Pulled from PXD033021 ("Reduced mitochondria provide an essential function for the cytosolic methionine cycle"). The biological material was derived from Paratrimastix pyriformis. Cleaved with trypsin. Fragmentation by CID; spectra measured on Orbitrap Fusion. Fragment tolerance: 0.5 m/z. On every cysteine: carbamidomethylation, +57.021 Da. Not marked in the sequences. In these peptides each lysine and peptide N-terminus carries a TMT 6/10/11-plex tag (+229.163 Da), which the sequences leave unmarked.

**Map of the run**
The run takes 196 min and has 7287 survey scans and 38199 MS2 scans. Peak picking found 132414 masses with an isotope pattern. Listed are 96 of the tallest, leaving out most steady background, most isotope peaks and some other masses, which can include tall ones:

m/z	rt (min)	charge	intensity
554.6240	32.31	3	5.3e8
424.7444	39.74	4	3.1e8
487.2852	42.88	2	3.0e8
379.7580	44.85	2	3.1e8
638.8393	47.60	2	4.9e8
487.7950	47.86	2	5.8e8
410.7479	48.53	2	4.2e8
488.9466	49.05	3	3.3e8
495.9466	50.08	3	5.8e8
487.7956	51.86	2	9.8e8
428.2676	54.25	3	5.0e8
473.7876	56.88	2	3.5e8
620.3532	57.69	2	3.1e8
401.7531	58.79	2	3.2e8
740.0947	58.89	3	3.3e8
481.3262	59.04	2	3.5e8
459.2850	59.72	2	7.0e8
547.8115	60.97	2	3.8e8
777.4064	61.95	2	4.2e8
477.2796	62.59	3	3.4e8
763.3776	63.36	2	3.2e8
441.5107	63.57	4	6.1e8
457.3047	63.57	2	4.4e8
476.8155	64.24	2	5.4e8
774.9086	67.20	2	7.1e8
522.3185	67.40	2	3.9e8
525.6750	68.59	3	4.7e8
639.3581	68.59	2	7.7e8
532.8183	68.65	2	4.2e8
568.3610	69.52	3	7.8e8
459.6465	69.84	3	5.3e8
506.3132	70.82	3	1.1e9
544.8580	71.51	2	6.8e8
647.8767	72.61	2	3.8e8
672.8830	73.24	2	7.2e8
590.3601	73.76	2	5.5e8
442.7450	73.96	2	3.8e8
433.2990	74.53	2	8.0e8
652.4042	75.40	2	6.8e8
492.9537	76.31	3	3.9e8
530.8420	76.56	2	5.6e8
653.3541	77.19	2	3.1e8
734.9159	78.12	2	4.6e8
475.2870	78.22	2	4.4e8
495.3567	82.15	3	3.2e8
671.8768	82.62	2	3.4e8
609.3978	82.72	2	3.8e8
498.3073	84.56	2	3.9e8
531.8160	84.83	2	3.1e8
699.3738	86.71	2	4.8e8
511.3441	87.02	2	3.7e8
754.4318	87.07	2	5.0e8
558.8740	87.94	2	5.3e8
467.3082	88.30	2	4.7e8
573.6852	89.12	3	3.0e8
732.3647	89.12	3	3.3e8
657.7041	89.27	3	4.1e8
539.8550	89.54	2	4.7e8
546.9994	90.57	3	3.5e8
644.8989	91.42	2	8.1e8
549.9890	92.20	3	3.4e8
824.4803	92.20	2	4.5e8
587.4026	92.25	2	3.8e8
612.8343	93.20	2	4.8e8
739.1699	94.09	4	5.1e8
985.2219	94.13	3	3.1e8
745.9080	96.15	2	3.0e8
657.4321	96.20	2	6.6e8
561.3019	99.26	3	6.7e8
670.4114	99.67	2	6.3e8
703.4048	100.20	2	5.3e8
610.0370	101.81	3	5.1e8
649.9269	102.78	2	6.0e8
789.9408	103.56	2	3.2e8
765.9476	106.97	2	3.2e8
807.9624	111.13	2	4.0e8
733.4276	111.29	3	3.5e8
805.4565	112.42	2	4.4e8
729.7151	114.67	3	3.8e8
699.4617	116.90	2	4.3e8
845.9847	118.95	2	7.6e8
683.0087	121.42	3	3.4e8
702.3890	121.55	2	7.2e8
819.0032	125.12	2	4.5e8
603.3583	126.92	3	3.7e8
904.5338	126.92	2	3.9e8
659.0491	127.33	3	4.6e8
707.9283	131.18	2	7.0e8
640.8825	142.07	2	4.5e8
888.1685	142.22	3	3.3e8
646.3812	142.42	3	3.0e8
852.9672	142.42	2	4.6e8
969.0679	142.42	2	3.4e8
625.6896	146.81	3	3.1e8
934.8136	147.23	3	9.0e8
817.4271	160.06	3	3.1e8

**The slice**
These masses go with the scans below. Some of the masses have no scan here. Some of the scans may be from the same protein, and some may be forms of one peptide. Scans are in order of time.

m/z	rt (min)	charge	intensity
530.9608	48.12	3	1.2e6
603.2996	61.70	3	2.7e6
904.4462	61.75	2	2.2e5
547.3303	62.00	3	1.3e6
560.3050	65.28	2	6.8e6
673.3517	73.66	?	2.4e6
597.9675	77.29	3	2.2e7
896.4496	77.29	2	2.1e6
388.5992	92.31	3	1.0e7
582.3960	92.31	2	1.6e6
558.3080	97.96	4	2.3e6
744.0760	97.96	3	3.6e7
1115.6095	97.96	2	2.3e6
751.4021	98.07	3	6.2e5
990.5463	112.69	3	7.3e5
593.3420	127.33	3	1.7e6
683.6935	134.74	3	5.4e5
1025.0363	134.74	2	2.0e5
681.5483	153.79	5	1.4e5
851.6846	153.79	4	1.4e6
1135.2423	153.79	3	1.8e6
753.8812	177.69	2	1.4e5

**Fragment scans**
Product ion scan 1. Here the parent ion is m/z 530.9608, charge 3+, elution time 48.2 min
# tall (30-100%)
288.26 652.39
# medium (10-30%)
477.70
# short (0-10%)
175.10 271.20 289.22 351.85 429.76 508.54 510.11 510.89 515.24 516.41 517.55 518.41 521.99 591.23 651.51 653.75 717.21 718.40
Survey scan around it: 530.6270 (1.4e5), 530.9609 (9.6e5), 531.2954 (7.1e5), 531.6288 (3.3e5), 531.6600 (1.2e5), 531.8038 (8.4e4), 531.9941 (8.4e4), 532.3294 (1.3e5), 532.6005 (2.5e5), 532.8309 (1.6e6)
Possible sequences:
1. KDACTPGDIR (90%)
Protein: Duf1000 Domain of Thioredoxin-Li 1 (PAPYR_4076, A0ABQ8UNG1)
Peak annotations:
288.26 → y2+
351.85 → b2++
652.39 → b8++

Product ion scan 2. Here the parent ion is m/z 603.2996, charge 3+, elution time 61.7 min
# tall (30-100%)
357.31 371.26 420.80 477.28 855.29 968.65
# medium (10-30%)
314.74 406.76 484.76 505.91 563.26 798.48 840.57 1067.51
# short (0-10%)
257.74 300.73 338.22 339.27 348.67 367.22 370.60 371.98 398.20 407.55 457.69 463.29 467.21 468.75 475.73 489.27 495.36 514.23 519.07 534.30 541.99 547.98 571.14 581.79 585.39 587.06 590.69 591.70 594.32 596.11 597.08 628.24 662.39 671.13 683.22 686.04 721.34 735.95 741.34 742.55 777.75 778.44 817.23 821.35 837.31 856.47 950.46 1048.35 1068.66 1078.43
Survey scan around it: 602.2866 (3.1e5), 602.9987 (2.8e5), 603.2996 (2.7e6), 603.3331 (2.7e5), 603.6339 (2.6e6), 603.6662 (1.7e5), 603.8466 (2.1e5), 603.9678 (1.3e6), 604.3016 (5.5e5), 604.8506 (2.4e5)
Possible sequences:
1. HM(ox)NLVLGDSEEYR (99%)
Protein: Sm protein B (PAPYR_8010, A0ABQ8UBN9)
Peak annotations:
338.22 → y2+
467.21 → y3+
596.11 → y4+
683.22 → y5+
798.48 → y6+
855.29 → y7+
968.65 → y8+
484.76 → y8++
1067.51 → y9+
534.30 → y9++
590.69 → y10++
721.34 → y12++
367.22 → b1+
514.23 → b2+
628.24 → b3+
314.74 → b3++
741.34 → b4+
371.26 → b4++
840.57 → b5+
420.80 → b5++
477.28 → b6++
505.91 → b7++
563.26 → b8++
735.95 → b11++
856.47 → y7+ isotope
1068.66 → y9+ isotope

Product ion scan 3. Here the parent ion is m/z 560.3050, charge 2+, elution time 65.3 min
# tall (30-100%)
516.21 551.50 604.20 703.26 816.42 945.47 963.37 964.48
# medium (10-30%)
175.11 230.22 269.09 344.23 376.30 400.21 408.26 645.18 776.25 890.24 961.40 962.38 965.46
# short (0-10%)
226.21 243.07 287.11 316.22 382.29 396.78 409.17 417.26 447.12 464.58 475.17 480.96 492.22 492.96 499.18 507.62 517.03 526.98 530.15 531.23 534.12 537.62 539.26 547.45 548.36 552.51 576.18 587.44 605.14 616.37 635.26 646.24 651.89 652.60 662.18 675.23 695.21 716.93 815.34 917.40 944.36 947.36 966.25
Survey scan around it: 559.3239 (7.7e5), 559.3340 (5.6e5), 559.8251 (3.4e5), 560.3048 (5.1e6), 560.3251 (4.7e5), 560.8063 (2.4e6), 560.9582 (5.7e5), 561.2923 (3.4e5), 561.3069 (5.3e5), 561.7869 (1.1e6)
Possible sequences:
1. NMEVLER (99%)
Protein: Duf1000 Domain of Thioredoxin-Li 1 (PAPYR_4076, A0ABQ8UNG1)
Peak annotations:
175.11 → y1+
417.26 → y3+
516.21 → y4+
645.18 → y5+
776.25 → y6+
344.23 → b1+
475.17 → b2+
604.20 → b3+
703.26 → b4+
816.42 → b5+
945.47 → b6+
287.11 → y2-NH3+
400.21 → y3-NH3+
499.18 → y4-NH3+
316.22 → a1+
447.12 → a2+
576.18 → a3+
917.40 → a6+
551.50 → p-H2O++
517.03 → y4+ isotope
605.14 → b3+ isotope
646.24 → y5+ isotope

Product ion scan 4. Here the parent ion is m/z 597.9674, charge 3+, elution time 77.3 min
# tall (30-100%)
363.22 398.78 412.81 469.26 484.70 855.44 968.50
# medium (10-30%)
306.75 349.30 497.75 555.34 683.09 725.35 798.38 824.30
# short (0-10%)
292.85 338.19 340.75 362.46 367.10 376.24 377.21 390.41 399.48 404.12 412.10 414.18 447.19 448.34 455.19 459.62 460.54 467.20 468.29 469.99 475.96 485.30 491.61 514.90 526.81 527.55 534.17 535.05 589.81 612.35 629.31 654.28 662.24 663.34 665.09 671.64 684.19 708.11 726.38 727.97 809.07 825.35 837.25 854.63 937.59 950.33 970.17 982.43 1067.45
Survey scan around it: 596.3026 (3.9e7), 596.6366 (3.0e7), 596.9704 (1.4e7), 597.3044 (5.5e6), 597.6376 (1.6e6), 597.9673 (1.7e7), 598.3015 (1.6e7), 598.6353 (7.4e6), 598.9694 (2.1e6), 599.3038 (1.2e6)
Against scan 2, the neutral mass is about 16.00 Da lighter. Recurring here: that scan's y3+, y5+, y6+, y7+, y8+, y8++, y9+ and y9++. Moved by the same mass, divided by the ion's charge: scan 2's b3+ to 612.35, b3++ to 306.75, b4+ to 725.35, b4++ to 363.22, b5+ to 824.30.
Possible sequences:
1. HMNLVLGDSEEYR (99%)
Protein: Sm protein B (PAPYR_8010, A0ABQ8UBN9)
Peak annotations:
338.19 → y2+
467.20 → y3+
683.09 → y5+
798.38 → y6+
855.44 → y7+
968.50 → y8+
484.70 → y8++
1067.45 → y9+
534.17 → y9++
367.10 → b1+
612.35 → b3+
306.75 → b3++
725.35 → b4+
363.22 → b4++
824.30 → b5+
412.81 → b5++
937.59 → b6+
469.26 → b6++
497.75 → b7++
555.34 → b8++
663.34 → b10++
727.97 → b11++
684.19 → y5+ isotope
726.38 → b4+ isotope
825.35 → b5+ isotope

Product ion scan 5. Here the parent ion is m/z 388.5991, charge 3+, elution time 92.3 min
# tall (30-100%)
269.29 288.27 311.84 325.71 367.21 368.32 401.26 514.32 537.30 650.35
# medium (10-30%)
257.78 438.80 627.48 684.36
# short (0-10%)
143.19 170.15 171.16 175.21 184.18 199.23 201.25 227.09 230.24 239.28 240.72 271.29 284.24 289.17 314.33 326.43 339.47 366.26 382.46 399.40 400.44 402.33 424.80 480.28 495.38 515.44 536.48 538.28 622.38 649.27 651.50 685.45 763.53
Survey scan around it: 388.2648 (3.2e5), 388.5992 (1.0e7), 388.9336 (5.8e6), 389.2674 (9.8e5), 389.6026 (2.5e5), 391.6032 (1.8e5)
Possible sequences:
1. HLGLILLR (99%)
Protein: Sm protein B (PAPYR_8010, A0ABQ8UBN9)
Peak annotations:
175.21 → y1+
288.27 → y2+
401.26 → y3+
514.32 → y4+
257.78 → y4++
627.48 → y5+
314.33 → y5++
684.36 → y6+
399.40 → y7++
367.21 → b1+
184.18 → b1++
480.28 → b2+
240.72 → b2++
537.30 → b3+
269.29 → b3++
650.35 → b4+
325.71 → b4++
763.53 → b5+
382.46 → b5++
438.80 → b6++
402.33 → y3+ isotope
515.44 → y4+ isotope
538.28 → b3+ isotope
651.50 → b4+ isotope
685.45 → y6+ isotope

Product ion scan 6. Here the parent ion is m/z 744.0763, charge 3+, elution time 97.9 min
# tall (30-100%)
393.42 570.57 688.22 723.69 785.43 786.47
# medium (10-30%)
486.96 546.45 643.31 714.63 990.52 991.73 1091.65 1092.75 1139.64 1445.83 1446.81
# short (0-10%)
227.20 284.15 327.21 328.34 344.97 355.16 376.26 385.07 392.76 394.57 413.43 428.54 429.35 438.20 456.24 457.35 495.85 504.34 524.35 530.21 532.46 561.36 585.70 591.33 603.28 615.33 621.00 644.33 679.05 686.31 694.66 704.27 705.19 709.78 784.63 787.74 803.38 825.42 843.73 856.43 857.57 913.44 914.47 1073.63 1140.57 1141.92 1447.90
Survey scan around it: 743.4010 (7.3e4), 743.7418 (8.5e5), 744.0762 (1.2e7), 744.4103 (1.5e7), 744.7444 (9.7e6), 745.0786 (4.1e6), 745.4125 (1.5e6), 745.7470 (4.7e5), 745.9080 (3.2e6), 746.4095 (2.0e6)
Possible sequences:
1. GENIVTFTPEGAPPSQK (99%)
Protein: Sm protein B (PAPYR_8010, A0ABQ8UBN9)
Peak annotations:
376.26 → y1+
504.34 → y2+
591.33 → y3+
344.97 → y4++
785.43 → y5+
393.42 → y5++
856.43 → y6+
913.44 → y7+
1139.64 → y9+
570.57 → y9++
621.00 → y10++
694.66 → y11++
643.31 → b4+
990.52 → b7+
1091.65 → b8+
546.45 → b8++
1445.83 → b12+
723.69 → b12++
825.42 → b6-H2O+
679.05 → b11-H2O++
714.63 → b12-H2O++
688.22 → y4+ or b11++
644.33 → b4+ isotope
786.47 → y5+ isotope
857.57 → y6+ isotope
914.47 → y7+ isotope
1140.57 → y9+ isotope
1446.81 → b12+ isotope

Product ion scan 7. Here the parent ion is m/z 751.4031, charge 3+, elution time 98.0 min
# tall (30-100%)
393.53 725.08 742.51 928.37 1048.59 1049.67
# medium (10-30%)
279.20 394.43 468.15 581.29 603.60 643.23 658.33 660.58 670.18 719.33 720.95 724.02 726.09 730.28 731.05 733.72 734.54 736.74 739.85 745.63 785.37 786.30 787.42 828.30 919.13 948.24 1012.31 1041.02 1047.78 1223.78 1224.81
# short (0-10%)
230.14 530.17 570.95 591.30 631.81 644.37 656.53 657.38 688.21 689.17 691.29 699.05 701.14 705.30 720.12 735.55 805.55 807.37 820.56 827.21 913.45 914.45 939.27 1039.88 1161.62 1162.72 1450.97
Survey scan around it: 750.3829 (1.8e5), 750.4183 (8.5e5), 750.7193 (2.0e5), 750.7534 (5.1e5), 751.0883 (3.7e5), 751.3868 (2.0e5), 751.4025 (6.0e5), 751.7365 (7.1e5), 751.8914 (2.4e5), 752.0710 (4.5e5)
Relative to scan 6, this peptide measures about 21.98 Da heavier. Recurring here: scan 6's b4+, y3+, y5+, y5++ and y7+. Shifted by that mass, divided by the ion's charge: scan 6's y9+ to 1161.62, y9++ to 581.29, y10++ to 631.81, y11++ to 705.30.
Possible sequences:
1. GENIVTFTPEGAPPSQK plus a sodium ion in place of a proton (+21.982 Da), site not determined (90%)
Protein: Sm protein B (PAPYR_8010, A0ABQ8UBN9)
Peak annotations:
591.30 → y3+
688.21 → y4+
785.37 → y5+
393.53 → y5++
913.45 → y7+
1161.62 → y9+
581.29 → y9++
631.81 → y10++
705.30 → y11++
805.55 → y13++
919.13 → y15++
530.17 → b3+
643.23 → b4+
742.51 → b5+
670.18 → b10++
699.05 → b11++
939.27 → b16++
745.63 → p-H2O+++
644.37 → b4+ isotope
1162.72 → y9+ isotope

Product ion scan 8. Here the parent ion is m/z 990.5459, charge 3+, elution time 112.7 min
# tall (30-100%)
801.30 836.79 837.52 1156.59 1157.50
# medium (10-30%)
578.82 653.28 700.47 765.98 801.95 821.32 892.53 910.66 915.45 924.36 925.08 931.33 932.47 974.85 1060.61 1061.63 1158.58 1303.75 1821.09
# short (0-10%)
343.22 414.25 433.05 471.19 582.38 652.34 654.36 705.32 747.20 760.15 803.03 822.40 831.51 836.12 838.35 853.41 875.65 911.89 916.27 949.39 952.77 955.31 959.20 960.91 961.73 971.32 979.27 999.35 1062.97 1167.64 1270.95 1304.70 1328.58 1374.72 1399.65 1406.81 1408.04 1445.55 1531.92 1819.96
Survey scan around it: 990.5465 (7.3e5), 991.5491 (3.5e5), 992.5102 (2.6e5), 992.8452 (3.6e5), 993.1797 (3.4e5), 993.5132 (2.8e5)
Possible sequences: unidentified

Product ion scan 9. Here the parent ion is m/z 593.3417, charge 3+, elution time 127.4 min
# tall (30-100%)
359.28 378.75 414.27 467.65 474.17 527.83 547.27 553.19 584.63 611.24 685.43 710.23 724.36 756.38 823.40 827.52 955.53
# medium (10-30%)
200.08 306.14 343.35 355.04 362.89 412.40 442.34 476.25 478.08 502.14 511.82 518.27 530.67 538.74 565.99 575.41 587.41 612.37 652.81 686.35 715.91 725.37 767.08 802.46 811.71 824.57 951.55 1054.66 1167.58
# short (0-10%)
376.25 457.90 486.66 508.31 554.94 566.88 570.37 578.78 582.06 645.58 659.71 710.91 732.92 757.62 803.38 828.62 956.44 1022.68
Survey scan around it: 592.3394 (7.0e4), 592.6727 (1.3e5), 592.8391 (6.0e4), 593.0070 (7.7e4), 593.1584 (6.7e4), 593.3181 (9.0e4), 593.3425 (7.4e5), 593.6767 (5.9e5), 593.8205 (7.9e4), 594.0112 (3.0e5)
Possible sequences:
1. VIQDAAQVLHDIAR (99%)
Protein: Uncharacterized protein (PAPYR_3076, A0ABQ8UTE6)
Peak annotations:
359.28 → y3+
474.17 → y4+
611.24 → y5+
306.14 → y5++
724.36 → y6+
362.89 → y6++
823.40 → y7+
412.40 → y7++
951.55 → y8+
476.25 → y8++
1022.68 → y9+
511.82 → y9++
547.27 → y10++
442.34 → b2+
570.37 → b3+
685.43 → b4+
756.38 → b5+
827.52 → b6+
955.53 → b7+
1054.66 → b8+
527.83 → b8++
1167.58 → b9+
584.63 → b9++
652.81 → b10++
710.23 → b11++
767.08 → b12++
802.46 → b13++
575.41 → b9-H2O++
414.27 → a2+
587.41 → p-H2O+++
612.37 → y5+ isotope
686.35 → b4+ isotope
824.57 → y7+ isotope
828.62 → b6+ isotope
956.44 → b7+ isotope

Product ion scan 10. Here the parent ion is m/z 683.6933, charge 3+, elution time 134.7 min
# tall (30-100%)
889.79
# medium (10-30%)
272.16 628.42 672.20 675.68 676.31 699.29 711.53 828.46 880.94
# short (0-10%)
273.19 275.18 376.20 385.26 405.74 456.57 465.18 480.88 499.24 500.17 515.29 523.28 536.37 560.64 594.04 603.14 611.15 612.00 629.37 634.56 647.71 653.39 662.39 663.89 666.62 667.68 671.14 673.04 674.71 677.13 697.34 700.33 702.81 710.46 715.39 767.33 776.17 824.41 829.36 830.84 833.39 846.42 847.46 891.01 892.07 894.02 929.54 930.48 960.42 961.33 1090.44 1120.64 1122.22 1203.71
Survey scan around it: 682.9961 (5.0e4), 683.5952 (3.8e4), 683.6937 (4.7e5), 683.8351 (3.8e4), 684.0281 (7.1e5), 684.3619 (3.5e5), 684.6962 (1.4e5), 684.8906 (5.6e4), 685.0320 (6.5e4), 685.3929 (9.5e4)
Possible sequences:
1. GIDLSLTCNFAENLPR (99%)
Protein: Duf1000 Domain of Thioredoxin-Li 1 (PAPYR_4076, A0ABQ8UNG1)
Peak annotations:
272.16 → y2+
385.26 → y3+
499.24 → y4+
699.29 → y6+
846.42 → y7+
960.42 → y8+
480.88 → y8++
1120.64 → y9+
515.29 → b3+
715.39 → b5+
828.46 → b6+
929.54 → b7+
1203.71 → b9+
675.68 → b10++
889.79 → b14++
628.42 → b4+ or y5+
711.53 → y12++ or b11++
880.94 → b14-H2O++ or b14-NH3++
500.17 → y4+ isotope
930.48 → b7+ isotope
961.33 → y8+ isotope

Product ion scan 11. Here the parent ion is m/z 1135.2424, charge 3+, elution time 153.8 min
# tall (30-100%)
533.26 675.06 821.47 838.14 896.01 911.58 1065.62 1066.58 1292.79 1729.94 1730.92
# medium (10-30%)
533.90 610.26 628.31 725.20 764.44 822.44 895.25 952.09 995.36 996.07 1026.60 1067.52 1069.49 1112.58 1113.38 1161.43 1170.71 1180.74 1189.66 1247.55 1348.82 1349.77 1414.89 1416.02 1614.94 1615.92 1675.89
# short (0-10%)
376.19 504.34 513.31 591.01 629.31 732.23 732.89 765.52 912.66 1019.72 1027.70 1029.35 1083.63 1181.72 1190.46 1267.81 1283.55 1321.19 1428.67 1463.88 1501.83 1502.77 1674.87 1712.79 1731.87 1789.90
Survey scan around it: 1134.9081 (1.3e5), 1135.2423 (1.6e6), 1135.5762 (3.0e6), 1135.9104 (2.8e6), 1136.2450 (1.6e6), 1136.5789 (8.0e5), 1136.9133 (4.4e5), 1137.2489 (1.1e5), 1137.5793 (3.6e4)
Possible sequences:
1. VAIDPSVDGPSFSLDPNDPADPFGPYQK (99%)
Protein: Duf1000 Domain of Thioredoxin-Li 1 (PAPYR_4076, A0ABQ8UNG1)
Peak annotations:
376.19 → y1+
504.34 → y2+
764.44 → y4+
821.47 → y5+
1065.62 → y7+
533.26 → y7++
1348.82 → y10+
675.06 → y10++
1463.88 → y11+
1674.87 → y13+
838.14 → y13++
1789.90 → y14+
952.09 → y15++
995.36 → y16++
1069.49 → y17++
1189.66 → y20++
1247.55 → y21++
1502.77 → y26++
513.31 → b3+
628.31 → b4+
911.58 → b7+
1026.60 → b8+
1083.63 → b9+
1267.81 → b11+
1414.89 → b12+
1501.83 → b13+
1614.94 → b14+
1729.94 → b15+
1019.72 → b18-H2O++
591.01 → y8++ or b10++
1112.58 → y18++ or b20++
1161.43 → y19++ or b21-H2O++
1180.74 → y8+ or b10+
629.31 → b4+ isotope
765.52 → y4+ isotope
822.44 → y5+ isotope
912.66 → b7+ isotope
1027.70 → b8+ isotope
1066.58 → y7+ isotope
1349.77 → y10+ isotope
1416.02 → b12+ isotope
1615.92 → b14+ isotope
1675.89 → y13+ isotope
1730.92 → b15+ isotope

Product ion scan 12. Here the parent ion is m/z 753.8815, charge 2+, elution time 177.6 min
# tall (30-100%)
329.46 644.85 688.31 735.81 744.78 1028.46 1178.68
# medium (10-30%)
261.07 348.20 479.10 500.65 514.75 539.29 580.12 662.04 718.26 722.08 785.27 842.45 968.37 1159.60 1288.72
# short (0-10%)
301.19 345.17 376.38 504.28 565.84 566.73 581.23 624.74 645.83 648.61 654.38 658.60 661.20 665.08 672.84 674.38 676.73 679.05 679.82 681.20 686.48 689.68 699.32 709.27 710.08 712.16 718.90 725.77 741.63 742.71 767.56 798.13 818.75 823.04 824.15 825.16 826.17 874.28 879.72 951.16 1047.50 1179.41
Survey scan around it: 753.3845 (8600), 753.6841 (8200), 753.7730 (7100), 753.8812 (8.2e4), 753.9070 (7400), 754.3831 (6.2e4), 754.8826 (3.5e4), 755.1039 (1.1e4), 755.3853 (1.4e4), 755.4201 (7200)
Possible sequences:
1. VPIDMGWMESL (99%)
Protein: Duf1000 Domain of Thioredoxin-Li 1 (PAPYR_4076, A0ABQ8UNG1)
Peak annotations:
348.20 → y3+
479.10 → y4+
722.08 → y6+
968.37 → y8+
1178.68 → y10+
329.46 → b1+
539.29 → b3+
654.38 → b4+
785.27 → b5+
842.45 → b6+
1028.46 → b7+
1159.60 → b8+
1288.72 → b9+
767.56 → b5-H2O+
301.19 → a1+
744.78 → p-H2O++

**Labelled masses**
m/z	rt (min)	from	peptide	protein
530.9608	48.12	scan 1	KDACTPGDIR	Duf1000 Domain of Thioredoxin-Li 1 (A0ABQ8UNG1)
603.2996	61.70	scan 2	HM(ox)NLVLGDSEEYR	Sm protein B (A0ABQ8UBN9)
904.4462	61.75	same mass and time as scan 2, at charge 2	HM(ox)NLVLGDSEEYR	Sm protein B (A0ABQ8UBN9)
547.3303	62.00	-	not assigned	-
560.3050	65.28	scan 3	NMEVLER	Duf1000 Domain of Thioredoxin-Li 1 (A0ABQ8UNG1)
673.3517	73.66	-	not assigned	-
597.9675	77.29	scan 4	HMNLVLGDSEEYR	Sm protein B (A0ABQ8UBN9)
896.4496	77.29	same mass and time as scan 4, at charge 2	HMNLVLGDSEEYR	Sm protein B (A0ABQ8UBN9)
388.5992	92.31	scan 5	HLGLILLR	Sm protein B (A0ABQ8UBN9)
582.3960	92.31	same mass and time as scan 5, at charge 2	HLGLILLR	Sm protein B (A0ABQ8UBN9)
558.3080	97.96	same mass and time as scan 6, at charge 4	GENIVTFTPEGAPPSQK	Sm protein B (A0ABQ8UBN9)
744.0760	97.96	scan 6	GENIVTFTPEGAPPSQK	Sm protein B (A0ABQ8UBN9)
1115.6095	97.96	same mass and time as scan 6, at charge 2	GENIVTFTPEGAPPSQK	Sm protein B (A0ABQ8UBN9)
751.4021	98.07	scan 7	GENIVTFTPEGAPPSQK with a sodium ion in place of a proton (+21.982 Da); the site is not settled	Sm protein B (A0ABQ8UBN9)
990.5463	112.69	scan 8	not assigned	-
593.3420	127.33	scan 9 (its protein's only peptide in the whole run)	VIQDAAQVLHDIAR	Uncharacterized protein (A0ABQ8UTE6) (rests on one peptide)
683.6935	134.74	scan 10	GIDLSLTCNFAENLPR	Duf1000 Domain of Thioredoxin-Li 1 (A0ABQ8UNG1)
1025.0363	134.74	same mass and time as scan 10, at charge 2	GIDLSLTCNFAENLPR	Duf1000 Domain of Thioredoxin-Li 1 (A0ABQ8UNG1)
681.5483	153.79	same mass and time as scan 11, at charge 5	VAIDPSVDGPSFSLDPNDPADPFGPYQK	Duf1000 Domain of Thioredoxin-Li 1 (A0ABQ8UNG1)
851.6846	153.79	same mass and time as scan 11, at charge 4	VAIDPSVDGPSFSLDPNDPADPFGPYQK	Duf1000 Domain of Thioredoxin-Li 1 (A0ABQ8UNG1)
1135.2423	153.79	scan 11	VAIDPSVDGPSFSLDPNDPADPFGPYQK	Duf1000 Domain of Thioredoxin-Li 1 (A0ABQ8UNG1)
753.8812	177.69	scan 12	VPIDMGWMESL	Duf1000 Domain of Thioredoxin-Li 1 (A0ABQ8UNG1)

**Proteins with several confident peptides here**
- Scans 1, 3, 10, 11 and 12: 5 peptides of Duf1000 Domain of Thioredoxin-Li 1 (PAPYR_4076, A0ABQ8UNG1). These scans cover residues 125-131, 265-280, 324-351, 523-533 and 770-779 of its 920 residues.
- Scans 2, 4, 5, 6 and 7: 3 peptides of Sm protein B (PAPYR_8010, A0ABQ8UBN9). These scans cover residues 36-48 and 66-90 of its 211 residues.